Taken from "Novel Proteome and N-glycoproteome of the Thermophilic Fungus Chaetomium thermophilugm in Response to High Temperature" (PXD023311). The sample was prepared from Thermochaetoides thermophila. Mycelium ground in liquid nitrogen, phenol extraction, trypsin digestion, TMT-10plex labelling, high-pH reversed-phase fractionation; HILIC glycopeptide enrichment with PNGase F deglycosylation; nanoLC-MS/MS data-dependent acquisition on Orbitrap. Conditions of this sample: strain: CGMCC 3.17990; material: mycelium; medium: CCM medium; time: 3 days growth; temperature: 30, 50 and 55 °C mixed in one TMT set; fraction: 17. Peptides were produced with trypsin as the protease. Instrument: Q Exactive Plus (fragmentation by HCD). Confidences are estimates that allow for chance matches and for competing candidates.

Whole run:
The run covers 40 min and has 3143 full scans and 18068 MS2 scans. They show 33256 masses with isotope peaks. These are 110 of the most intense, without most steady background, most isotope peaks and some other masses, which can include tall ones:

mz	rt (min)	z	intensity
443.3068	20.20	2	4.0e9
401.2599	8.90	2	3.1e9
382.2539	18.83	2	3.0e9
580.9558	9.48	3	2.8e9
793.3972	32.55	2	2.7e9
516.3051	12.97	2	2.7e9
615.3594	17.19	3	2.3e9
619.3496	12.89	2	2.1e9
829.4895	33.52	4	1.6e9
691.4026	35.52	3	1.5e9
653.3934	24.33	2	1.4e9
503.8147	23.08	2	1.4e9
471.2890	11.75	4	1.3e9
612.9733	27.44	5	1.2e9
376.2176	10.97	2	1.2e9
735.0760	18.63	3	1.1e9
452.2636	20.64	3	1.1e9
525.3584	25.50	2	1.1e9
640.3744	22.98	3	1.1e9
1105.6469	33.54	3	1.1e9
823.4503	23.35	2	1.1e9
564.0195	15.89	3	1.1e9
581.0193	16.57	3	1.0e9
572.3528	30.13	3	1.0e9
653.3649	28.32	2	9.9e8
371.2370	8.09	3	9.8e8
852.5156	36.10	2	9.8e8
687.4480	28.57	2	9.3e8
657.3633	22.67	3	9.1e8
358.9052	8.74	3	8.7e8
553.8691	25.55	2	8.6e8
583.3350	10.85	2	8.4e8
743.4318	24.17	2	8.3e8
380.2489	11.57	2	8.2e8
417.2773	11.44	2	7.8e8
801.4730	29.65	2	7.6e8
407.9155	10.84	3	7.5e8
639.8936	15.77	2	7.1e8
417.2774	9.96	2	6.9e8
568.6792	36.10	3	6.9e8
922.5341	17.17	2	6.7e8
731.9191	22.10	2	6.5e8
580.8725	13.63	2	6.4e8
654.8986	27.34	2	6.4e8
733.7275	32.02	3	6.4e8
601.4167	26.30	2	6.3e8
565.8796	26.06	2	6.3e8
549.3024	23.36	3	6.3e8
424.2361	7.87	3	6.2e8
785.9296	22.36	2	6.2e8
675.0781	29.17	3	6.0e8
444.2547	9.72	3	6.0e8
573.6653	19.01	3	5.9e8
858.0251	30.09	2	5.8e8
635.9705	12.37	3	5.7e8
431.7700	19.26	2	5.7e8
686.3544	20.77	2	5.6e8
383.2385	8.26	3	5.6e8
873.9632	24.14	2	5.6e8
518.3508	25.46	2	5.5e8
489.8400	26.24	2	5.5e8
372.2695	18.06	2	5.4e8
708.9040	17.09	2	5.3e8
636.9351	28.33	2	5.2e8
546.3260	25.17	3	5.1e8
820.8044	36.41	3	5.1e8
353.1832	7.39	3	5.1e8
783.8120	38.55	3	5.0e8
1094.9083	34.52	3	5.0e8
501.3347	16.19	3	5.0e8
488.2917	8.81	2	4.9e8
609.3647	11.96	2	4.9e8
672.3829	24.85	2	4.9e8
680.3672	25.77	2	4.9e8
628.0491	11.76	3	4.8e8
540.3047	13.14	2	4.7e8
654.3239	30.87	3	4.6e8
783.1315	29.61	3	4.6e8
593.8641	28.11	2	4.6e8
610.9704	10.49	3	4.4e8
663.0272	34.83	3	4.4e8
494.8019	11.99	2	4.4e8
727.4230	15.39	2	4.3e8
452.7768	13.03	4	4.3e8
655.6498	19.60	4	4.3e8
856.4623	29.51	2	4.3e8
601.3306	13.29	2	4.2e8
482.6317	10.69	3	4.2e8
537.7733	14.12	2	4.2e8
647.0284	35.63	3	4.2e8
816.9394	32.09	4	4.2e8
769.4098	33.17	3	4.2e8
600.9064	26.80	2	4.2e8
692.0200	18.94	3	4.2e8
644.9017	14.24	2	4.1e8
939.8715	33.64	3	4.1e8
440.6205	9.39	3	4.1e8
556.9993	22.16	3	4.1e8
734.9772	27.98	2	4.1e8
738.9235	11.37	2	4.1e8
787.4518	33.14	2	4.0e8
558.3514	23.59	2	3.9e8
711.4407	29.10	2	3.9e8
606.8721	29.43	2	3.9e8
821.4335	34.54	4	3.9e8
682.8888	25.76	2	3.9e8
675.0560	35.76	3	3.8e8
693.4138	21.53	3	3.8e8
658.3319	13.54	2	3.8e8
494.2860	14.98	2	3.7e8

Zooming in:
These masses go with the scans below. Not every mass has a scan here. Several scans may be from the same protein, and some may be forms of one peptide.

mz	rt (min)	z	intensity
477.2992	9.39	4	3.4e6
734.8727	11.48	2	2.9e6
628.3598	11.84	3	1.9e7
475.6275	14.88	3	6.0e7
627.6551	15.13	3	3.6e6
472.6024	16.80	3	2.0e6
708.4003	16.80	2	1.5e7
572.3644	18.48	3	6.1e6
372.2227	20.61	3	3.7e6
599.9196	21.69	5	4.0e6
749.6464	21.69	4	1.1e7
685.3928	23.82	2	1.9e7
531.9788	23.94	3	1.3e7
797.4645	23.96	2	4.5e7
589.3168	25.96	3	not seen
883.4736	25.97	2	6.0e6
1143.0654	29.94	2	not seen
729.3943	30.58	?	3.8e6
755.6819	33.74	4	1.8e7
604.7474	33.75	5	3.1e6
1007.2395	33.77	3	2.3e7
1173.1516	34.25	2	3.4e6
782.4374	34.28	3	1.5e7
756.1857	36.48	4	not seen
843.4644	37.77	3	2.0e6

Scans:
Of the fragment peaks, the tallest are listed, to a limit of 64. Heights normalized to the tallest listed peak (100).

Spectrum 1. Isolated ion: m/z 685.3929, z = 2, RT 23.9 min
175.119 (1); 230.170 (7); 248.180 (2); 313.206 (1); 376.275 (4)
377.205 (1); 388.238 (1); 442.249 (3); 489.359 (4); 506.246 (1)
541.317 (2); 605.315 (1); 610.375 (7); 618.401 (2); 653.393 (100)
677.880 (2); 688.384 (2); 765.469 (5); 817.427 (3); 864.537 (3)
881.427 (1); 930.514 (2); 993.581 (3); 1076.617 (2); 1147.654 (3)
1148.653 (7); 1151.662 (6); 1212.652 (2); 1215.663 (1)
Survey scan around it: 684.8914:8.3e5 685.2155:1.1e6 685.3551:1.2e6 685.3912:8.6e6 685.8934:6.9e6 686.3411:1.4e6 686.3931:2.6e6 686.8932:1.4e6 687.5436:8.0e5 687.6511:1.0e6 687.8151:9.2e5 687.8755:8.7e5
Call: (+229.16)-M(+15.99)EVFELK(+229.16) - probable, 90%
Ions assigned:
intact tag: 230.170
y1: 376.275
b1: 377.205
b2-CH4SO: 442.249
y2: 489.359
b2: 506.246
b3-CH4SO: 541.317
b3: 605.315
y3: 618.401
prec-CH4SO^2: 653.393
b4-CH4SO: 688.384
y4: 765.469
b5-CH4SO: 817.427
y5: 864.537
b5: 881.427
b6-CH4SO: 930.514
y6: 993.581

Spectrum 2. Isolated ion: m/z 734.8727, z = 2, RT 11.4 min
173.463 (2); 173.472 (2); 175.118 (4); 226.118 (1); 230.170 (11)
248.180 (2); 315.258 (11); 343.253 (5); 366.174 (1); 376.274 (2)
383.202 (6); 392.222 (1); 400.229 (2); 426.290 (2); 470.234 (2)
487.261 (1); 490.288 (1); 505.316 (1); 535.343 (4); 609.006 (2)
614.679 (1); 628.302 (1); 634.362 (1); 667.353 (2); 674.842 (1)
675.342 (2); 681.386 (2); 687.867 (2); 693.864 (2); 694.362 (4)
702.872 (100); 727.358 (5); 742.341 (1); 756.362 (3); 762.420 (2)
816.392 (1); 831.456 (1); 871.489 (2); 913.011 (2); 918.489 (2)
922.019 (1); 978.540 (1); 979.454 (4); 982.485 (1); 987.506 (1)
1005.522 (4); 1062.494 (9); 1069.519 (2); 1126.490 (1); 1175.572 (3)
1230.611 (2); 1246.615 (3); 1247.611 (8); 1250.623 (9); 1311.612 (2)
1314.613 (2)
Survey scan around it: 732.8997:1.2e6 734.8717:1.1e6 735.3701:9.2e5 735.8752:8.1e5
Call: (+229.16)-IM(+15.99)YNQSSPQR - secure, 99%
Ions assigned:
y1: 175.118
intact tag: 230.170
a1: 315.258
b1: 343.253
y3-NH3: 383.202
y3: 400.229
b2-CH4SO: 426.290
y4-NH3: 470.234
y4: 487.261
b2: 490.288
prec-CH4SO^2: 702.872
y7: 816.392
b5-CH4SO: 831.456
b6-CH4SO: 918.489
y8: 979.454
b6: 982.485
b7-CH4SO: 1005.522
y9-CH4SO: 1062.494
b7: 1069.519
y9: 1126.490

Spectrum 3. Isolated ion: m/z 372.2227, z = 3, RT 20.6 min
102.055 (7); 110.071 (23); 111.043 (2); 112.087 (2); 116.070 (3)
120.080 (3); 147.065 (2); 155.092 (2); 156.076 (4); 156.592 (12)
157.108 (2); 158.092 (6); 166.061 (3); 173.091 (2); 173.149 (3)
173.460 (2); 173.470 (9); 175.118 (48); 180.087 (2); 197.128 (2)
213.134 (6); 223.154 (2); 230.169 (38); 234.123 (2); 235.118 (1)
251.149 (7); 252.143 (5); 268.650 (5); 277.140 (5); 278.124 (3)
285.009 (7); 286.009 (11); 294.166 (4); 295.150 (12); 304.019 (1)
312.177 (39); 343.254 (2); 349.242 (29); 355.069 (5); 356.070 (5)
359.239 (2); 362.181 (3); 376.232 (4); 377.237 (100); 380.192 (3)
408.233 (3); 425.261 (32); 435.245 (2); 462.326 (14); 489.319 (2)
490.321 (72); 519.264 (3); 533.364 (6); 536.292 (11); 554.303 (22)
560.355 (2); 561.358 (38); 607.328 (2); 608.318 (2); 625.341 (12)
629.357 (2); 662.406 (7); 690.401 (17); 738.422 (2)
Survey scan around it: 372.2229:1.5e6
Call: (+229.16)-FLAELHR - secure, 99%
Ions assigned:
immonium E: 102.055
immonium H: 110.071
immonium R-NH3: 112.087
immonium F: 120.080
y2^2: 156.592
y1-H2O: 157.108
y1-NH3: 158.092
y1: 175.118
y3^2: 213.134
internal LH-CO: 223.154
intact tag: 230.169
internal LH: 251.149
y4-H2O^2: 268.650
y2-H2O: 294.166
y2-NH3: 295.150
y2: 312.177
a1: 349.242
internal ELH-H2O: 362.181
b1: 377.237
internal ELH: 380.192
y3-NH3: 408.233
y3: 425.261
a2: 462.326
b2: 490.321
a3: 533.364
y4-H2O: 536.292
y4: 554.303
b3: 561.358
y5-H2O: 607.328
y5-NH3: 608.318
y5: 625.341
a4: 662.406
b4: 690.401
y6: 738.422

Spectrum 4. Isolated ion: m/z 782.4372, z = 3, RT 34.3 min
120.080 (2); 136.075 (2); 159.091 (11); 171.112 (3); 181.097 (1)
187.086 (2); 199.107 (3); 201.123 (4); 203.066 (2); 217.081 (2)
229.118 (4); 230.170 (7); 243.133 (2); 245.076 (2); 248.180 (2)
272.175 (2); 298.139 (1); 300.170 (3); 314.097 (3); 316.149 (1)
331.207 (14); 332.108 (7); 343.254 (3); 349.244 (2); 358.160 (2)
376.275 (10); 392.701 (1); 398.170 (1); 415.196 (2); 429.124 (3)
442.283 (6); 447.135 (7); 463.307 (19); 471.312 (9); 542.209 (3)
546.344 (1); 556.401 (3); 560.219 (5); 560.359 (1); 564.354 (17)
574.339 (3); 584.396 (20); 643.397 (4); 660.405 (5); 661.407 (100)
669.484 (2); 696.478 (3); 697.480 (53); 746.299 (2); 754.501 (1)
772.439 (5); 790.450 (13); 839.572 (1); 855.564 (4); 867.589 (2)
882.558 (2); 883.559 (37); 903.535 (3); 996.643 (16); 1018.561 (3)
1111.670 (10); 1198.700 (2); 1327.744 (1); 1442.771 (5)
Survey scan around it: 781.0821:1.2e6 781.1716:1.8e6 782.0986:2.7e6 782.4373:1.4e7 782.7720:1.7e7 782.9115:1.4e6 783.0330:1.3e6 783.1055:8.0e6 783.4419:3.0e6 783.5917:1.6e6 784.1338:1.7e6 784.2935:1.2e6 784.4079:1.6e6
Call: (+229.16)-LQILWIDSEDLEPTSK(+229.16) - secure, 99%
Ions assigned:
immonium W: 159.091
internal PT-CO: 171.112
internal PT-H2O: 181.097
internal PT: 199.107
internal ID-CO: 201.123
internal DS: 203.066
internal SE: 217.081
internal ID: 229.118
intact tag: 230.170
internal LE: 243.133
internal ED: 245.076
internal LW-CO: 272.175
internal IDS-H2O: 298.139
internal LW: 300.170
internal DSE-H2O: 314.097
internal IDS: 316.149
y4^2: 331.207
internal DSE: 332.108
b1: 343.254
internal EDL: 358.160
y1: 376.275
internal WID: 415.196
internal DSED: 447.135
y2: 463.307
b2: 471.312
y3-H2O: 546.344
a3: 556.401
y3: 564.354
b3: 584.396
y4-H2O: 643.397
y4: 661.407
a4: 669.484
b4: 697.480
y5-H2O: 772.439
y5: 790.450
a5: 855.564
b5: 883.559
y6: 903.535
b6: 996.643
y7: 1018.561
b7: 1111.670
b8: 1198.700
b9: 1327.744
b10: 1442.771

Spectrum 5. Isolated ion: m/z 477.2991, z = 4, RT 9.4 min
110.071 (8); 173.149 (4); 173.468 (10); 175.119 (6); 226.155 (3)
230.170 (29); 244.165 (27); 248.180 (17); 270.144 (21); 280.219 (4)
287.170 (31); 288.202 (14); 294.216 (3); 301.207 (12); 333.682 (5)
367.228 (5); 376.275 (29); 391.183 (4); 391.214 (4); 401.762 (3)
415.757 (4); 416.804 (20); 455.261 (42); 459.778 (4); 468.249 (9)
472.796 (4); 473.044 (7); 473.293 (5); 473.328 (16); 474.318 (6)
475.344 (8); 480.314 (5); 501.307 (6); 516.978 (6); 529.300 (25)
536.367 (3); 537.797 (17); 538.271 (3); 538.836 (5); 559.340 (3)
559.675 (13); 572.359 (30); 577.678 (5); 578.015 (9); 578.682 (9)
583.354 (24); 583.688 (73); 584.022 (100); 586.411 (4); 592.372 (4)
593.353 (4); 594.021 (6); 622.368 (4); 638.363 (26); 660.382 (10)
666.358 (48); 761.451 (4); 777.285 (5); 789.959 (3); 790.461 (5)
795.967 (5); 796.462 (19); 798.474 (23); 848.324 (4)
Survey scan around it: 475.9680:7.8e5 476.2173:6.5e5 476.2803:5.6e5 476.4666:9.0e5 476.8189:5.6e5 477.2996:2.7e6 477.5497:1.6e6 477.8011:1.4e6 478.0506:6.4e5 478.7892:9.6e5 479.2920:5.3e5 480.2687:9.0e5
Call: (+229.16)-K(+229.16)NEEDVK(+229.16)K(+229.16) - probable, 90%
Ions assigned:
intact tag: 230.170
b1^2: 294.216
y1: 376.275
b3^2: 415.757
y3^2: 416.804
prec-H2O^4: 472.796
prec-NH3^4: 473.044
prec-NH3^4+i: 473.293
y4^2: 474.318
b5^2: 537.797
y5^2: 538.836
y7^2: 660.382

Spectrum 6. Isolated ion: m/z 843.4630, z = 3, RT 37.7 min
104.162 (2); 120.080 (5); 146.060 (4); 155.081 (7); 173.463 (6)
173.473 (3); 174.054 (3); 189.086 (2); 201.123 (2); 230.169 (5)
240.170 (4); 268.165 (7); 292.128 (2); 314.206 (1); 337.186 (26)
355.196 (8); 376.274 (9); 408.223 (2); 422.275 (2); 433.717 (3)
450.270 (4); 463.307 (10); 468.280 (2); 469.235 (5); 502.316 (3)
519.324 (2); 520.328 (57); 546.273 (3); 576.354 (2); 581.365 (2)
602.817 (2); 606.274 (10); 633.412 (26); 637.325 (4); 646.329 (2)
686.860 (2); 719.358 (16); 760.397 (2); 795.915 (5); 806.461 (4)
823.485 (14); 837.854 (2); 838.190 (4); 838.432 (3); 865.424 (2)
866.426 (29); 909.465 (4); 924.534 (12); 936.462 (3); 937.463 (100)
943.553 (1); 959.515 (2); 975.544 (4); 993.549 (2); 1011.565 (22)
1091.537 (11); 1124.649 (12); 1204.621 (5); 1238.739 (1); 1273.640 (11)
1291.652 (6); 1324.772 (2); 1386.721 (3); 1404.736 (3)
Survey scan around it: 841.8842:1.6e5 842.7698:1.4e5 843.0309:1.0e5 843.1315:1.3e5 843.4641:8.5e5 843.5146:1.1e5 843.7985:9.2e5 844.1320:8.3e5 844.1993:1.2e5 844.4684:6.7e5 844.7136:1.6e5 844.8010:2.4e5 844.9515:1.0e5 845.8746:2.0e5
Call: (+229.16)-C(+57.02)TDIFAPGLSILSTW(+3.99)IGSK(+229.16) - probable, 90%
Ions assigned:
immonium F: 120.080
internal PG: 155.081
internal ST: 189.086
internal LS: 201.123
intact tag: 230.169
internal PGL: 268.165
internal TW(+3.99): 292.128
internal LSI: 314.206
internal PGLS: 355.196
y1: 376.274
y2: 463.307
internal PGLSI: 468.280
y3-H2O: 502.316
y3: 520.328
internal PGLSIL: 581.365
b3: 606.274
y4: 633.412
b4: 719.358
y5-NH3: 806.461
y5: 823.485
a5: 838.432
b5: 866.426
a6: 909.465
y6: 924.534
b6: 937.463
y7-H2O: 993.549
y7: 1011.565
b8: 1091.537
y8: 1124.649
b9: 1204.621
b10-H2O: 1273.640
b10: 1291.652
y10: 1324.772
b11-H2O: 1386.721
b11: 1404.736

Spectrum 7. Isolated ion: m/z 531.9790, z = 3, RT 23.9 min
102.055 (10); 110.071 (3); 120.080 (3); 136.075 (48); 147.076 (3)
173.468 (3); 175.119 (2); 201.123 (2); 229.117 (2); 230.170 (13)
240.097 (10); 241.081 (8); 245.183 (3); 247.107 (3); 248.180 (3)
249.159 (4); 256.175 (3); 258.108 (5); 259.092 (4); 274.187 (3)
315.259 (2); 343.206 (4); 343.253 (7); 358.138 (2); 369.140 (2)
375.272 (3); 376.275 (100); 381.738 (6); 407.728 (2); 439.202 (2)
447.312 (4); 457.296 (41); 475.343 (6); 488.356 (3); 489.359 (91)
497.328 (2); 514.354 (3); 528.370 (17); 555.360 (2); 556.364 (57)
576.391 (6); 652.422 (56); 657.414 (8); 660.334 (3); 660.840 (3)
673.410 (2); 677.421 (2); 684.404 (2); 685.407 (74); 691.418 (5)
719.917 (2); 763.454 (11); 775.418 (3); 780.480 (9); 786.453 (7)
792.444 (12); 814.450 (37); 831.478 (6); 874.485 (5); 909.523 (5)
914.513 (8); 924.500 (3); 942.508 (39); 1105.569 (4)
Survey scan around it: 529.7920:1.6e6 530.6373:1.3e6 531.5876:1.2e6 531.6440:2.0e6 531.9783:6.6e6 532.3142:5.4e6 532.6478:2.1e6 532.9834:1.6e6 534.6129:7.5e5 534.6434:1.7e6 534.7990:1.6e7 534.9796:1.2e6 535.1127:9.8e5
Call: (+229.16)-LNVEEQYLK(+229.16) - secure, 99%
Ions assigned:
immonium E: 102.055
immonium Y: 136.075
internal VE-CO: 201.123
internal VE: 229.117
intact tag: 230.170
internal EQ-H2O: 240.097
internal EE-H2O: 241.081
y2^2: 245.183
internal EQ: 258.108
internal EE: 259.092
a1: 315.259
b1: 343.253
y1: 376.275
b2: 457.296
y2: 489.359
a3: 528.370
b3: 556.364
y3: 652.422
a4: 657.414
b4: 685.407
y4-NH3: 763.454
y4: 780.480
a5: 786.453
b5: 814.450
y5: 909.523
a6: 914.513
b6-H2O: 924.500
b6: 942.508
b7: 1105.569

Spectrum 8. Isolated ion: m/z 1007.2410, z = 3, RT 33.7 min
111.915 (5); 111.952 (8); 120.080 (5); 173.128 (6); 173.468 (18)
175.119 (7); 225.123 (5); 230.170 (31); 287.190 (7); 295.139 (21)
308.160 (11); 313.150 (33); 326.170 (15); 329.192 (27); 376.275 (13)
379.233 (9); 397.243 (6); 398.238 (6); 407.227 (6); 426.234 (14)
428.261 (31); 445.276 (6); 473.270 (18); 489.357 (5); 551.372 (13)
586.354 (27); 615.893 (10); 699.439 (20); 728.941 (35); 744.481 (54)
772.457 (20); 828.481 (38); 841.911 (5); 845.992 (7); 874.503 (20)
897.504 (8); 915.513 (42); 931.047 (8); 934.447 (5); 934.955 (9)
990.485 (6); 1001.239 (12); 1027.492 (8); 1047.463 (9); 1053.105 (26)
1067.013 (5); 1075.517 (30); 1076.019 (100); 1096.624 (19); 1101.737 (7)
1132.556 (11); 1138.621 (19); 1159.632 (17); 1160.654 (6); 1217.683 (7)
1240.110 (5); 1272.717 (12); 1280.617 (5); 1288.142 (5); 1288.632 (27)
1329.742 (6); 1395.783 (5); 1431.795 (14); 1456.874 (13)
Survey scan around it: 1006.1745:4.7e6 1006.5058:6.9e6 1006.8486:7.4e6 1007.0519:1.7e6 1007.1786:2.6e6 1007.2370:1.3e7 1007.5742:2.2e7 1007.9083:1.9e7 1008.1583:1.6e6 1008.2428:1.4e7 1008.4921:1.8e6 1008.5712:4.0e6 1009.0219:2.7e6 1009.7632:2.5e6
Call: (+229.16)-GWLLESPFIGFSPEEK(+229.16)PSALK(+229.16) - secure, 99%
Ions assigned:
immonium F: 120.080
intact tag: 230.170
b1: 287.190
y1: 376.275
a2: 445.276
b2: 473.270
y2: 489.357
y6^2: 551.372
b3: 586.354
y7^2: 615.893
b4: 699.439
y9^2: 728.941
y5: 744.481
y10^2: 772.457
b5: 828.481
y11^2: 845.992
y12^2: 874.503
b6-H2O: 897.504
b6: 915.513
y13^2: 931.047
prec-H2O^3: 1001.239
y15^2: 1053.105
y16^2: 1096.624
y6: 1101.737
b16^2: 1138.621
b8: 1159.632
y18^2: 1217.683
b9: 1272.717
b10: 1329.742
y9: 1456.874

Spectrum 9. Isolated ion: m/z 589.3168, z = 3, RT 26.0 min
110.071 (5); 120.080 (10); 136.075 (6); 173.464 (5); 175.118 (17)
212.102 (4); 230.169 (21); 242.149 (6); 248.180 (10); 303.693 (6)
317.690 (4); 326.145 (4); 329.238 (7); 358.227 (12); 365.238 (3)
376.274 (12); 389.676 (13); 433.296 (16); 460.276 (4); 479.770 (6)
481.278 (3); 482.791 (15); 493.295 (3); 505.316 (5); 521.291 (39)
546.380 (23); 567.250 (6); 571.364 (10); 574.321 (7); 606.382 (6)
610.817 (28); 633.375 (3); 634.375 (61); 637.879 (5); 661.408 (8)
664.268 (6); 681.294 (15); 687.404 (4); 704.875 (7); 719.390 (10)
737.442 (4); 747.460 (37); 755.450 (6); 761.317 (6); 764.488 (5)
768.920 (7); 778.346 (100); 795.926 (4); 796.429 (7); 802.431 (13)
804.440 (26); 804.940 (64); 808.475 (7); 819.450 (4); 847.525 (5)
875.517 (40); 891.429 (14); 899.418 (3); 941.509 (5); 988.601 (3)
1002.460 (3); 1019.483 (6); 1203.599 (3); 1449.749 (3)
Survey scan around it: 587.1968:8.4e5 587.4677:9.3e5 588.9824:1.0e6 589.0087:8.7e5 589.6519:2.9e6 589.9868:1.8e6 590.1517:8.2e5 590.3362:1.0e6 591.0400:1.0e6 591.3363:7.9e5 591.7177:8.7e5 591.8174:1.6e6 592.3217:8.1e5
Call: (+229.16)-QYILQLPNNYDR - secure, 99%
Ions assigned:
immonium Y: 136.075
y1: 175.118
internal PN: 212.102
intact tag: 230.169
internal LQ: 242.149
internal PNN: 326.145
b1: 358.227
y6^2: 389.676
a2: 493.295
b2: 521.291
y4: 567.250
a3: 606.382
b3: 634.375
y5-NH3: 664.268
y5: 681.294
b4: 747.460
y6-NH3: 761.317
y6: 778.346
a5: 847.525
b5: 875.517
y7: 891.429
b6: 988.601
y8-NH3: 1002.460
y8: 1019.483
Probable second peptide in the scan: (+229.16)-VMNLDRFDLGK(+229.16)/3 at m/z 589.34, with y1 376.274, y2 433.296, b2 460.276, y3 546.380, b3 574.321, y4 661.408, b4 687.404, b5 802.431, y5 808.475

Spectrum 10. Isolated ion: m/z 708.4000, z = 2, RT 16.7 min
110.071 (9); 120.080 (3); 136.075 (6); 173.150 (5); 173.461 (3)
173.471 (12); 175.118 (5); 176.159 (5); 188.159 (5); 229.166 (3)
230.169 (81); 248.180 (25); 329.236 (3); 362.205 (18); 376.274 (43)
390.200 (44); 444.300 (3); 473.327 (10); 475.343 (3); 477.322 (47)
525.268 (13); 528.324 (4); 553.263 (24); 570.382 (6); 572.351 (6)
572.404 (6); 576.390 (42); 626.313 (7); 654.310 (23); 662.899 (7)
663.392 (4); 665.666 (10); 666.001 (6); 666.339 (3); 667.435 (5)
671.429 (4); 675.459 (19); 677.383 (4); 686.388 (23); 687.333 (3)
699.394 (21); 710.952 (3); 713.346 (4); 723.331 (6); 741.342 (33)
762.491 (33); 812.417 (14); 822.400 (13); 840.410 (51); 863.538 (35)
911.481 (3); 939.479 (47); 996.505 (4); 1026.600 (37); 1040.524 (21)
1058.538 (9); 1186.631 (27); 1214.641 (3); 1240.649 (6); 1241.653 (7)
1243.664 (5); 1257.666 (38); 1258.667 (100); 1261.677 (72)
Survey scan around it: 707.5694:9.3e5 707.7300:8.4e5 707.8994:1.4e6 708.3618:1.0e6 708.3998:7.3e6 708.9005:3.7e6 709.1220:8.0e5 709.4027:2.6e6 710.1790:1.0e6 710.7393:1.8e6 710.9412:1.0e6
Call: (+229.16)-C(+57.02)YTSVVTK(+229.16) - secure, 99%
Ions assigned:
immonium Y: 136.075
intact tag: 230.169
a1: 362.205
y1: 376.274
b1: 390.200
y2: 477.322
a2: 525.268
b2: 553.263
y3: 576.390
a3: 626.313
b3: 654.310
y4: 675.459
prec-H2O^2: 699.394
a4: 713.346
b4-H2O: 723.331
b4: 741.342
y5: 762.491
a5: 812.417
b5-H2O: 822.400
b5: 840.410
y6: 863.538
a6: 911.481
b6: 939.479
y7: 1026.600
b7: 1040.524

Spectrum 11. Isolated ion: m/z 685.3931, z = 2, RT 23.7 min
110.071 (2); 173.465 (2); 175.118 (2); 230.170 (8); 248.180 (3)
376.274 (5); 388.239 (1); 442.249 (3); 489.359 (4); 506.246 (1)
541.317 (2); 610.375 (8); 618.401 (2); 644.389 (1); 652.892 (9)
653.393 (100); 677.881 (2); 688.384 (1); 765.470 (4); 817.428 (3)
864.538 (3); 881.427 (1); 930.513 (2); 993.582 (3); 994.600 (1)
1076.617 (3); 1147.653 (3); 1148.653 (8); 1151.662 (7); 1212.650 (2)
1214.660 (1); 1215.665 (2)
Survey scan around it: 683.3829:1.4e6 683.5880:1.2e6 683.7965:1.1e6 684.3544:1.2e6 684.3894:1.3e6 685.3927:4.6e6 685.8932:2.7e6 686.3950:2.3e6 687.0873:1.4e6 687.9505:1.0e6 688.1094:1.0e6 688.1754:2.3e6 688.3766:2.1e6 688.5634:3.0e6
The same precursor as scan 1 and at about the same time. Recurring here: scan 1's b2, b5, y1, y2, y3, y4, y5 and y6.
Call: (+229.16)-M(+15.99)EVFELK(+229.16) - probable, 90%
Ions assigned:
intact tag: 230.170
y1: 376.274
b2-CH4SO: 442.249
y2: 489.359
b2: 506.246
b3-CH4SO: 541.317
y3: 618.401
prec-CH4SO^2: 653.393
b4-CH4SO: 688.384
y4: 765.470
b5-CH4SO: 817.428
y5: 864.538
b5: 881.427
b6-CH4SO: 930.513
y6: 993.582

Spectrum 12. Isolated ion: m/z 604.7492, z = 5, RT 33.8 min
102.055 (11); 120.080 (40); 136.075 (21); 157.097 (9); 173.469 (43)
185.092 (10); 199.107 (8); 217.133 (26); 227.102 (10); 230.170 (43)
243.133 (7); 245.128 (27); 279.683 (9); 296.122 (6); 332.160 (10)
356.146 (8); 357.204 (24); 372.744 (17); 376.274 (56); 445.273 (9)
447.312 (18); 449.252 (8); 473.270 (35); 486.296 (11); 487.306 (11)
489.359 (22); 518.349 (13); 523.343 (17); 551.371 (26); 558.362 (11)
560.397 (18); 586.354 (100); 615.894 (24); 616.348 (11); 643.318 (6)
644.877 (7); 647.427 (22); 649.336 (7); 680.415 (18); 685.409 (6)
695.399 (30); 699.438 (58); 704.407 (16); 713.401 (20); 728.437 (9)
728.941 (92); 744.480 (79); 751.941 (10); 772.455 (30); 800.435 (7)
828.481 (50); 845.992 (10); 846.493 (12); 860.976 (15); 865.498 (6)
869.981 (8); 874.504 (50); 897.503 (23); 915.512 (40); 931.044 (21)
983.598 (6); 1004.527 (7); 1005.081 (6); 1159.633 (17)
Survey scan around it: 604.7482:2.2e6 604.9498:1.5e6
Same neutral mass as scan 8, in a different charge state and at about the same time. The peaks in common include scan 8's y5, y6^2, y7^2, y9^2, y10^2, y11^2, y12^2 and y13^2.
Call: (+229.16)-GWLLESPFIGFSPEEK(+229.16)PSALK(+229.16) - secure, 99%
Ions assigned:
immonium E: 102.055
immonium F: 120.080
internal SP-CO: 157.097
internal SP: 185.092
internal PE-CO: 199.107
internal PF-CO: 217.133
internal PE: 227.102
intact tag: 230.170
internal LE: 243.133
internal PF: 245.128
internal SPF: 332.160
internal PEE: 356.146
y5^2: 372.744
y1: 376.274
a2: 445.273
b2: 473.270
y9^3: 486.296
internal EK(+229.16): 487.306
y2: 489.359
y6^2: 551.371
a3: 558.362
y3: 560.397
b3: 586.354
y7^2: 615.894
internal EEK(+229.16): 616.348
y4: 647.427
internal PFIGFS: 649.336
y8^2: 680.415
b4: 699.438
internal PEEK(+229.16): 713.401
y9^2: 728.941
y5: 744.480
y10^2: 772.455
b5: 828.481
y11^2: 845.992
y11^2+i: 846.493
y12-H2O^2: 865.498
y12^2: 874.504
b6-H2O: 897.503
b6: 915.512
y13^2: 931.044
b8: 1159.633

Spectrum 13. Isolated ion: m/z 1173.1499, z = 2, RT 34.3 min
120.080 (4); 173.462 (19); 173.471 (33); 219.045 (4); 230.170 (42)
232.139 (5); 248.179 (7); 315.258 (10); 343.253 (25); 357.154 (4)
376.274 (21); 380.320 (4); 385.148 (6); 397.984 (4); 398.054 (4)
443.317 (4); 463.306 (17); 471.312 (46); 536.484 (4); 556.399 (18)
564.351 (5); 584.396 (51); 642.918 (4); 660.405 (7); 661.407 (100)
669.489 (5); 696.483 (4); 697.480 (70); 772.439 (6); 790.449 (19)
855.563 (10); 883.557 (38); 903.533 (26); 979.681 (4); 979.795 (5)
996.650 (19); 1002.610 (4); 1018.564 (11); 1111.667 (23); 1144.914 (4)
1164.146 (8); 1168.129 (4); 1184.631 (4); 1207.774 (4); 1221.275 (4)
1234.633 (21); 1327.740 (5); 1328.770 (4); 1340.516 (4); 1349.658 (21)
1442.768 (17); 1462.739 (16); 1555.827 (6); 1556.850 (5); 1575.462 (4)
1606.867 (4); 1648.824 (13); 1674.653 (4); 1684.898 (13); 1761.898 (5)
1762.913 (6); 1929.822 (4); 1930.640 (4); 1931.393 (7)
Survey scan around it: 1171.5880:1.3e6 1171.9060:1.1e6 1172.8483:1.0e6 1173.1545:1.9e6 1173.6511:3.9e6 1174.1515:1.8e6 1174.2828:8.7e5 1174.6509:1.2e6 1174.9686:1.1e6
Same neutral mass as scan 4, in a different charge state and at about the same time. Shared peaks include scan 4's b10, y1, y2, y3, y4, y5, y6 and y7.
Call: (+229.16)-LQILWIDSEDLEPTSK(+229.16) - secure, 99%
Ions assigned:
intact tag: 230.170
a1: 315.258
b1: 343.253
y1: 376.274
a2: 443.317
y2: 463.306
b2: 471.312
a3: 556.399
y3: 564.351
b3: 584.396
y4: 661.407
a4: 669.489
b4: 697.480
y5-H2O: 772.439
y5: 790.449
a5: 855.563
b5: 883.557
y6: 903.533
b6: 996.650
y7: 1018.564
b7: 1111.667
prec-H2O^2: 1164.146
y9: 1234.633
b9: 1327.740
y10: 1349.658
b10: 1442.768
y11: 1462.739
y12: 1648.824
b12: 1684.898
y13: 1761.898
y13+i: 1762.913

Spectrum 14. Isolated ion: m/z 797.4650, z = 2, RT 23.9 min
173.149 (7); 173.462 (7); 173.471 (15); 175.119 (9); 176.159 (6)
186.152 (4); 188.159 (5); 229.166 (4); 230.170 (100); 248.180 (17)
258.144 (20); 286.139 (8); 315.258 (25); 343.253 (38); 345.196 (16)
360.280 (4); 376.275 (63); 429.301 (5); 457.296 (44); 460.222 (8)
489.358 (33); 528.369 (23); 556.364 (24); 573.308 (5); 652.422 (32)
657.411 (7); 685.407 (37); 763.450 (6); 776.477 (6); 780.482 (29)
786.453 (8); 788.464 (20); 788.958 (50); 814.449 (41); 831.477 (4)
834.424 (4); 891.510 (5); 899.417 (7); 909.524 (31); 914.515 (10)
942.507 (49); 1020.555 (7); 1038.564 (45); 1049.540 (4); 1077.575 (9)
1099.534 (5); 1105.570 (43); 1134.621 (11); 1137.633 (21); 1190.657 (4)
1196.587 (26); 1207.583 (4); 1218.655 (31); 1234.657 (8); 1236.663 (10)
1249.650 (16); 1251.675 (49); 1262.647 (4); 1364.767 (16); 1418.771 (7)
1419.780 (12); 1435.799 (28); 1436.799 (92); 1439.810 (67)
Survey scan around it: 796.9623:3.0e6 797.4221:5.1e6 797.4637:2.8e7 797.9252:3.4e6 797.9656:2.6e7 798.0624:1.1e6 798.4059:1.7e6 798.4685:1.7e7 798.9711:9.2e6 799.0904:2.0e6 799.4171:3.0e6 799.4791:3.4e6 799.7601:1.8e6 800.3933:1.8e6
Same neutral mass as scan 7, in a different charge state and at about the same time. Shared peaks include that scan's b5, b6, b7, y1, y2, y3, y4 and y5.
Call: (+229.16)-LNVEEQYLK(+229.16) - secure, 99%
Ions assigned:
intact tag: 230.170
a1: 315.258
b1: 343.253
y1: 376.275
a2: 429.301
b2: 457.296
y2: 489.358
a3: 528.369
b3: 556.364
y3: 652.422
a4: 657.411
b4: 685.407
y4-NH3: 763.450
y4: 780.482
a5: 786.453
prec-H2O^2: 788.464
prec-NH3^2: 788.958
b5: 814.449
y5-H2O: 891.510
y5: 909.524
a6: 914.515
b6: 942.507
y6-H2O: 1020.555
y6: 1038.564
a7: 1077.575
b7: 1105.570
y7: 1137.633
a8: 1190.657
b8: 1218.655
y8-NH3: 1234.657
y8: 1251.675

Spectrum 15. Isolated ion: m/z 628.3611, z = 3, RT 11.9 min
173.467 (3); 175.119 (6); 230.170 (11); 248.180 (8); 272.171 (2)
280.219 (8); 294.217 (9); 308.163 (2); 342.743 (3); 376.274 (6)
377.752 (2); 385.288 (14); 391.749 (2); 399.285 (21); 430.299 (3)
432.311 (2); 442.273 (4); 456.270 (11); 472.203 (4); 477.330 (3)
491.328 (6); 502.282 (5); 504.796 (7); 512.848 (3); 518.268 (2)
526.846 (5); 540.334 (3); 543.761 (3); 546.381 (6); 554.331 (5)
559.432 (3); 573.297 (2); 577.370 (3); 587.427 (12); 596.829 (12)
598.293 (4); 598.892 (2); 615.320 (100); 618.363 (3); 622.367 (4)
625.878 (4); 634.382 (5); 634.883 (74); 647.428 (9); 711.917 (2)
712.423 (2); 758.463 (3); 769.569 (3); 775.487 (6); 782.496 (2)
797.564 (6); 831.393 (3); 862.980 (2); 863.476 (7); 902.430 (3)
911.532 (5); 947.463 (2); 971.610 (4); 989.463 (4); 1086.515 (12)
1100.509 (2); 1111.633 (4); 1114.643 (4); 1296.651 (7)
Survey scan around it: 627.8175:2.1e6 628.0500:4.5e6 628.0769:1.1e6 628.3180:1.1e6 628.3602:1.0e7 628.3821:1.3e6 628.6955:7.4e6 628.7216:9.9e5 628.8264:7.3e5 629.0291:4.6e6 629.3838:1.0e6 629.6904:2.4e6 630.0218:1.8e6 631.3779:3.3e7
Call: (+229.16)-K(+229.16)PLPSATDPGTGQR - secure, 99%
Ions assigned:
y1: 175.119
intact tag: 230.170
b1^2: 294.217
y6^2: 308.163
b2^2: 342.743
b3^2: 399.285
internal PSATD: 472.203
b5^2: 491.328
y5: 518.268
b6^2: 526.846
y11^2: 543.761
a1: 559.432
b7^2: 577.370
b1: 587.427
y6-NH3: 598.293
y6: 615.320
b8-H2O^2: 625.878
b8^2: 634.883
b10^2: 711.917
b10^2+i: 712.423
a3: 769.569
b3: 797.564
y8: 831.393
y9: 902.430
y10: 989.463
y11: 1086.515
y13: 1296.651

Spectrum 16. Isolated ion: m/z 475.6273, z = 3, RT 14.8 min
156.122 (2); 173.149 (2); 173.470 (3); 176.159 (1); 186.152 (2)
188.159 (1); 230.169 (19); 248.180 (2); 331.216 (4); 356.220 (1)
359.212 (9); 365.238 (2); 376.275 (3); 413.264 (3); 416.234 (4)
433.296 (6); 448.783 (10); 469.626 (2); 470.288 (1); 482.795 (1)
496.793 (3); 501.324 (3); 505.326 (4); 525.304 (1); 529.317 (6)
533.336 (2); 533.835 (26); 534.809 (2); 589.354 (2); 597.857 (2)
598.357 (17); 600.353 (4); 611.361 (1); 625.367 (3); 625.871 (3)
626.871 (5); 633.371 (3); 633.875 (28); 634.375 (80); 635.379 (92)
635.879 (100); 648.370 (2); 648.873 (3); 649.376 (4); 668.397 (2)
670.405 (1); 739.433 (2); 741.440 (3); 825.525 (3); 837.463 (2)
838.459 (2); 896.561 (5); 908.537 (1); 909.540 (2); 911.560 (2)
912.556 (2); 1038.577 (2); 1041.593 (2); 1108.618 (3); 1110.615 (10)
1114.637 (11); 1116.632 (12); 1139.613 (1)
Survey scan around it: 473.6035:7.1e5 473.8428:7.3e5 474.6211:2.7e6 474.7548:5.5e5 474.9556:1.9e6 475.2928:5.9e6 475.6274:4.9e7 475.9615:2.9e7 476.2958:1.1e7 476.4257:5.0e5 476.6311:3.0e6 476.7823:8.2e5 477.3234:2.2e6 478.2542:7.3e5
Call: no reliable match

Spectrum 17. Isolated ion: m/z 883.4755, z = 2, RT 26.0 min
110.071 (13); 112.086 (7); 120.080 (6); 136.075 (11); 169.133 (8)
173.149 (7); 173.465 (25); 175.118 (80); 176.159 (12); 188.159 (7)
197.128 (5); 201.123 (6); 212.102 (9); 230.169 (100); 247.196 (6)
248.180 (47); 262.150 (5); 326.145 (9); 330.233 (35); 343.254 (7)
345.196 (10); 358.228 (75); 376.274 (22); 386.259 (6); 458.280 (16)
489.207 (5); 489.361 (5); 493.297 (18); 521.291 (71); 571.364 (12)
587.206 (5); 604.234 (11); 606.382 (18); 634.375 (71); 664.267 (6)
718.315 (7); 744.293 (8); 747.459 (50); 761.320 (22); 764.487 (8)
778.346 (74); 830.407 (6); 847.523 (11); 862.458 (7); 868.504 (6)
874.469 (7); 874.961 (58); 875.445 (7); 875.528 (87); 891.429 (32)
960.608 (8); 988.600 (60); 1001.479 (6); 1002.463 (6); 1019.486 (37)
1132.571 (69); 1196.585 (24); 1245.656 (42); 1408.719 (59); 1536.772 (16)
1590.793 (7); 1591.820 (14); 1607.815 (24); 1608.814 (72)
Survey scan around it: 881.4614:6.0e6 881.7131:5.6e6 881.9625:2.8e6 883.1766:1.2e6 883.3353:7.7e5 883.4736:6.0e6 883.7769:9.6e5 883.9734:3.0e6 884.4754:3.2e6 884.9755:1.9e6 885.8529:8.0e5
The same neutral mass as scan 9, at another charge and at about the same time. Shared peaks include that scan's b2, b3, b4, b6, y1, y6, y7 and y8.
Call: (+229.16)-QYILQLPNNYDR - secure, 99%
Ions assigned:
immonium R-NH3: 112.086
immonium Y: 136.075
y1: 175.118
internal PN: 212.102
intact tag: 230.169
internal PNN: 326.145
a1: 330.233
b1: 358.228
internal PNNY: 489.207
a2: 493.297
b2: 521.291
internal PNNYD: 604.234
a3: 606.382
b3: 634.375
y5-NH3: 664.267
b4: 747.459
y6-NH3: 761.320
y6: 778.346
prec-H2O^2: 874.469
prec-NH3^2: 874.961
y7: 891.429
a6: 960.608
b6: 988.600
y8-H2O: 1001.479
y8-NH3: 1002.463
y8: 1019.486
y9: 1132.571
y10: 1245.656
y11: 1408.719
b11: 1591.820

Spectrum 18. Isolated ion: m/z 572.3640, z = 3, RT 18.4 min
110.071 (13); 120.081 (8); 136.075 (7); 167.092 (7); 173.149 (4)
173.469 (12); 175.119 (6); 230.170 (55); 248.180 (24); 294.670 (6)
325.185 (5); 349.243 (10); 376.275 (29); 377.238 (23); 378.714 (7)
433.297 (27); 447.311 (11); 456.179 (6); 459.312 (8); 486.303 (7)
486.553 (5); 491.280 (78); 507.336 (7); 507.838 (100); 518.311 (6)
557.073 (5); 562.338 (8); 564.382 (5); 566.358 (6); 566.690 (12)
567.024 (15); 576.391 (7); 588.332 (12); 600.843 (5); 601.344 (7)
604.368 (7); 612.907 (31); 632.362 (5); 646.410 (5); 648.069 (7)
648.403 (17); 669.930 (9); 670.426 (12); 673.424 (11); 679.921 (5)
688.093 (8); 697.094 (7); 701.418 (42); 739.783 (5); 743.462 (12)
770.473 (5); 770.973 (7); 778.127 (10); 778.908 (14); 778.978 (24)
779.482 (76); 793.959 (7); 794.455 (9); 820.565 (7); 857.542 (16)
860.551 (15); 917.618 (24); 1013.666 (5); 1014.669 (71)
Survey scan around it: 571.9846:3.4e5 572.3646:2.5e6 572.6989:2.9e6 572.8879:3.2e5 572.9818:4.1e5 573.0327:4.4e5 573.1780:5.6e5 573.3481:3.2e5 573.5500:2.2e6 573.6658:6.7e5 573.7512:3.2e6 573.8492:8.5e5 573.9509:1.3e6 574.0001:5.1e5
Call: (+229.16)-FNPLPPSK(+229.16)K(+229.16) - secure, 99%
Ions assigned:
immonium F: 120.081
intact tag: 230.170
internal NPL: 325.185
a1: 349.243
y1: 376.275
b1: 377.238
y4^2: 459.312
b2: 491.280
y5^2: 507.838
y6^2: 564.382
prec-H2O^3: 566.358
prec-NH3^3: 566.690
prec-NH3^3+i: 567.024
b3: 588.332
y7^2: 612.907
y8^2: 669.930
y8^2+i: 670.426
a4: 673.424
b4: 701.418
y3: 820.565
y4: 917.618
y5: 1014.669

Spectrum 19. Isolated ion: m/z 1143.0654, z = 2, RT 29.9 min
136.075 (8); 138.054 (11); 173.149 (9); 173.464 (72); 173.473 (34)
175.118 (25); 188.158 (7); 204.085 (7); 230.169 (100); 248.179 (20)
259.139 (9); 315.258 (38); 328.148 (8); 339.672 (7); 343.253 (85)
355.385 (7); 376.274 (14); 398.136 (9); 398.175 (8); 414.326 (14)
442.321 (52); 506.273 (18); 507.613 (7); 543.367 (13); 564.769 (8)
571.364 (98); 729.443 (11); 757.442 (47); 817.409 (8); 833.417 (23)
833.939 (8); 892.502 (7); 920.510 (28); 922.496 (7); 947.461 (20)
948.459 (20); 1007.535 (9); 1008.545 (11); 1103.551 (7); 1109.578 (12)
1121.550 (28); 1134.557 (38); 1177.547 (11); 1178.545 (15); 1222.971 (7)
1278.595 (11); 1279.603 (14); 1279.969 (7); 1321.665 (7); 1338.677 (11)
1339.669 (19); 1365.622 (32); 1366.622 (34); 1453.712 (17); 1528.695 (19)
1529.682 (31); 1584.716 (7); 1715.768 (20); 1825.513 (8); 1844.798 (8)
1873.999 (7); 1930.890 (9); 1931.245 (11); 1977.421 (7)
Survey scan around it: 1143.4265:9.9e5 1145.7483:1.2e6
Call: (+229.16)-LVEWYSTTENPTEMVTR - secure, 99%
Ions assigned:
immonium Y: 136.075
y1: 175.118
intact tag: 230.169
y2-NH3: 259.139
a1: 315.258
internal PTE: 328.148
b1: 343.253
a2: 414.326
b2: 442.321
y4: 506.273
a3: 543.367
b3: 571.364
a4: 729.443
b4: 757.442
y7: 833.417
b5: 920.510
y8: 947.461
y8+i: 948.459
b6: 1007.535
prec-NH3^2: 1134.557
y10: 1177.547
y10+i: 1178.545
y11: 1278.595
y11+i: 1279.603
b9: 1338.677
y12: 1365.622
y12+i: 1366.622
y13: 1528.695

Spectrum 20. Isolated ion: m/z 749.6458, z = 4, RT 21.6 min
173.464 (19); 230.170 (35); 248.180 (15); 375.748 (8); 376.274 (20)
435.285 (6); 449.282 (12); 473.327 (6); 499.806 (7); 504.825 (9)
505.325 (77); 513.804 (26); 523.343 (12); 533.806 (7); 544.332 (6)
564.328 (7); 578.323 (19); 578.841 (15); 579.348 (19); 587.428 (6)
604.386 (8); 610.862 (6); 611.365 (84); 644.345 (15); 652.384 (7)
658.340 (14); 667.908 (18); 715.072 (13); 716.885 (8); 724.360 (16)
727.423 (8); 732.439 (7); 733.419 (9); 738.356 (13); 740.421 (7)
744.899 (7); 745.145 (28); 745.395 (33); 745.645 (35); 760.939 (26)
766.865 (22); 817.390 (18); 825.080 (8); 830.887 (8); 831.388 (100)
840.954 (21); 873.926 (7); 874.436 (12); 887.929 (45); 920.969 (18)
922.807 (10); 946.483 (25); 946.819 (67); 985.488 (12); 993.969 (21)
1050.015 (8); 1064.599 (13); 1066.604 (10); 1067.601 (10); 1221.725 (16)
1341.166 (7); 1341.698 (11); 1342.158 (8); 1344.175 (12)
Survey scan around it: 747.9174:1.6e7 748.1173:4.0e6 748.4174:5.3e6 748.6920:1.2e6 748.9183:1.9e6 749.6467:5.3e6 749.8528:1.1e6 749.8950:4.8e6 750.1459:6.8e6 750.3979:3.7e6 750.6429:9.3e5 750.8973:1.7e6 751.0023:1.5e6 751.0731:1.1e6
Call: (+229.16)-K(+229.16)YFEEC(+57.02)C(+57.02)GEIPDK(+229.16)EFK(+229.16) - secure, 99%
Ions assigned:
intact tag: 230.170
b2^2: 375.748
y1: 376.274
b3^2: 449.282
y4^2: 505.325
b4^2: 513.804
y2: 523.343
b5^2: 578.323
b1: 587.428
y6^2: 611.365
y3: 652.384
b6^2: 658.340
y7^2: 667.908
b7^2: 738.356
prec-H2O^4: 745.145
prec-NH3^4: 745.395
prec-NH3^4+i: 745.645
y9^2: 760.939
b8^2: 766.865
b14^3: 825.080
b9^2: 831.388
y10^2: 840.954
b10^2: 887.929
y11^2: 920.969
y12^2: 985.488
b12^2: 993.969
y13^2: 1050.015
y6: 1221.725

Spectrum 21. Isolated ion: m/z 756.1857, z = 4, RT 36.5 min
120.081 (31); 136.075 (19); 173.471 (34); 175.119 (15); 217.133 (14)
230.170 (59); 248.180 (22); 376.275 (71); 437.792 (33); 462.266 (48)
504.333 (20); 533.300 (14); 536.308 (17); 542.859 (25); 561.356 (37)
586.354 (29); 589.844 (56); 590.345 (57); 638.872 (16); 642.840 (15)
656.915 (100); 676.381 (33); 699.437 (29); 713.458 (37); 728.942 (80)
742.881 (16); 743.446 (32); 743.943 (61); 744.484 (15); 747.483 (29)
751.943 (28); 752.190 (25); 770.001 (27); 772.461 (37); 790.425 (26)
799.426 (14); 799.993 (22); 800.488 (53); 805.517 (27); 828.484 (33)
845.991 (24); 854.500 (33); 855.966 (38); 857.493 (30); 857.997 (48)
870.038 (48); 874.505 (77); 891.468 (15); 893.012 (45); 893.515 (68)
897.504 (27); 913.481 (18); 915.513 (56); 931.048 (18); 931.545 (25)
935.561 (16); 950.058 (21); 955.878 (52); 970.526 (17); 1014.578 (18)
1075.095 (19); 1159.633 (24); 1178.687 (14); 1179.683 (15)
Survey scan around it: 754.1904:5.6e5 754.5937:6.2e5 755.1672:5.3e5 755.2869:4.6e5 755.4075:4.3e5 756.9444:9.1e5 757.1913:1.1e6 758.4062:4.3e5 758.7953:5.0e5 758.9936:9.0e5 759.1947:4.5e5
Call: (+229.16)-GWLLESPFIGFSPEEK(+229.16)PSALK(+229.16) at M+2 - secure, 99%
Ions assigned:
immonium F: 120.081
intact tag: 230.170
y1: 376.275
y6-NH3^2: 542.859
b3: 586.354
b4: 699.437
y9^2: 728.942
y5: 744.484
y10^2: 772.461
a5: 800.488
b5: 828.484
y11^2: 845.991
y12^2: 874.505
b6-H2O: 897.504
b6: 915.513
y13^2: 931.048
y13^2+i: 931.545
b8: 1159.633

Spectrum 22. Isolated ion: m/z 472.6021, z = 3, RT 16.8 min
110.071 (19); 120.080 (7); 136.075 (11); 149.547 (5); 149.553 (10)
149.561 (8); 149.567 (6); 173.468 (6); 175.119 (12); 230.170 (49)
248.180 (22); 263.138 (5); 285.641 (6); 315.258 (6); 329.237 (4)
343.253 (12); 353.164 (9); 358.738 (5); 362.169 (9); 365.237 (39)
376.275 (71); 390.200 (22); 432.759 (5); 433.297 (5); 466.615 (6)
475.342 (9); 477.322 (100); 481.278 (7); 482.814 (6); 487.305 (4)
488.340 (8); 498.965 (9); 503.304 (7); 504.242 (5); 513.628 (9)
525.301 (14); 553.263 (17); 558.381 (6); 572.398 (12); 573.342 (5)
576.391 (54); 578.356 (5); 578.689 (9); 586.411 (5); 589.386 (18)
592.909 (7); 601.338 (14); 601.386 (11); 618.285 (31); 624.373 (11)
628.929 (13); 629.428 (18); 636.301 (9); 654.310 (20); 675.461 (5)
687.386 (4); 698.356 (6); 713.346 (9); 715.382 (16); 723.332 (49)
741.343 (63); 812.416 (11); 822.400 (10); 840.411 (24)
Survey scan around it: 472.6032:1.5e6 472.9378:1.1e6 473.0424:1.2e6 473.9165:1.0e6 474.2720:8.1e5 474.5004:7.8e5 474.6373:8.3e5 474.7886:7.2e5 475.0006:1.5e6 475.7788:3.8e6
Same neutral mass as scan 10, at another charge and at about the same time. The peaks in common include scan 10's b2, b3, b4, b5, y1, y2, y3 and y4.
Call: (+229.16)-C(+57.02)YTSVVTK(+229.16) - secure, 99%
Ions assigned:
immonium Y: 136.075
intact tag: 230.170
y1: 376.275
b1: 390.200
y2: 477.322
b2: 553.263
y3-H2O: 558.381
y3: 576.391
b3-H2O: 636.301
b3: 654.310
y4: 675.461
a4: 713.346
b4-H2O: 723.332
b4: 741.343
a5: 812.416
b5-H2O: 822.400
b5: 840.411

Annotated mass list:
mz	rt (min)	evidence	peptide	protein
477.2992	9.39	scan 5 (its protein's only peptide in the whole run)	(+229.16)-K(+229.16)NEEDVK(+229.16)K(+229.16)	YAG7-like dimerisation domain-containing protein (G0RYF2) (rests on one peptide)
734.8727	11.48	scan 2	(+229.16)-IM(+15.99)YNQSSPQR	Protein kinase C-like (G0S7P8)
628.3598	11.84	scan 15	(+229.16)-K(+229.16)PLPSATDPGTGQR	Protein kinase C-like (G0S7P8)
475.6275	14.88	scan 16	not assigned	-
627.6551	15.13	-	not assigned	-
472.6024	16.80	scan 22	(+229.16)-C(+57.02)YTSVVTK(+229.16)	Protein kinase C-like (G0S7P8)
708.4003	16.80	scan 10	(+229.16)-C(+57.02)YTSVVTK(+229.16)	Protein kinase C-like (G0S7P8)
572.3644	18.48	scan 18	(+229.16)-FNPLPPSK(+229.16)K(+229.16)	Putative pyridoxal phosphate binding protein (G0SG06)
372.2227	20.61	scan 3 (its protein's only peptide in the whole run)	(+229.16)-FLAELHR	Putative RNA splicing factor (G0RZA3) (rests on one peptide)
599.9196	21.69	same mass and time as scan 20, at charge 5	(+229.16)-K(+229.16)YFEEC(+57.02)C(+57.02)GEIPDK(+229.16)EFK(+229.16)	Serine hydrolase-like protein (G0S7J3)
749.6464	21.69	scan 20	(+229.16)-K(+229.16)YFEEC(+57.02)C(+57.02)GEIPDK(+229.16)EFK(+229.16)	Serine hydrolase-like protein (G0S7J3)
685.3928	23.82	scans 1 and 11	(+229.16)-M(+15.99)EVFELK(+229.16)	CTP synthase (G0RXU2)
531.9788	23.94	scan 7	(+229.16)-LNVEEQYLK(+229.16)	Protein kinase C-like (G0S7P8)
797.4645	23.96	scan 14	(+229.16)-LNVEEQYLK(+229.16)	Protein kinase C-like (G0S7P8)
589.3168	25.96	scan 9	(+229.16)-QYILQLPNNYDR	Putative pyridoxal phosphate binding protein (G0SG06)
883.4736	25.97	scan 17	(+229.16)-QYILQLPNNYDR	Putative pyridoxal phosphate binding protein (G0SG06)
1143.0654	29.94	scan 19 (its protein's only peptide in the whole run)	(+229.16)-LVEWYSTTENPTEMVTR	Phosphoglycerate mutase-like protein (G0S6R6) (rests on one peptide)
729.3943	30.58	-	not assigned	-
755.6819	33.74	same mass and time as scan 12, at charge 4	(+229.16)-GWLLESPFIGFSPEEK(+229.16)PSALK(+229.16)	Serine hydrolase-like protein (G0S7J3)
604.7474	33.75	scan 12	(+229.16)-GWLLESPFIGFSPEEK(+229.16)PSALK(+229.16)	Serine hydrolase-like protein (G0S7J3)
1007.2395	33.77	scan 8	(+229.16)-GWLLESPFIGFSPEEK(+229.16)PSALK(+229.16)	Serine hydrolase-like protein (G0S7J3)
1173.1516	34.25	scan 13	(+229.16)-LQILWIDSEDLEPTSK(+229.16)	CTP synthase (G0RXU2)
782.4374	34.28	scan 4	(+229.16)-LQILWIDSEDLEPTSK(+229.16)	CTP synthase (G0RXU2)
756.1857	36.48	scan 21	(+229.16)-GWLLESPFIGFSPEEK(+229.16)PSALK(+229.16) at M+2	Serine hydrolase-like protein (G0S7J3)
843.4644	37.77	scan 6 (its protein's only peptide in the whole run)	(+229.16)-C(+57.02)TDIFAPGLSILSTW(+3.99)IGSK(+229.16)	Serine-type endopeptidase-like protein (G0RZZ4) (rests on one peptide)

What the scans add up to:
- Scans 1, 4, 11 and 13: 2 peptides of CTP synthase (CTHT_0000390, G0RXU2, Chaetomium thermophilum). These scans cover residues 335-350 and 515-521 of its 580 residues.
- Scans 2, 7, 10, 14, 15 and 22: 4 peptides of Protein kinase C-like (CTHT_0037100, G0S7P8, Chaetomium thermophilum). These scans cover residues 153-161, 480-487, 629-638 and 802-815 of its 1147 residues.
- Scans 8, 12, 20 and 21: 2 peptides of Serine hydrolase-like protein (CTHT_0028350, G0S7J3, Chaetomium thermophilum). These scans cover residues 139-159 and 252-267 of its 317 residues.
- Scans 9, 17 and 18: 2 peptides of Putative pyridoxal phosphate binding protein (CTHT_0064590, G0SG06, Chaetomium thermophilum). These scans cover residues 44-55 and 642-650 of its 869 residues.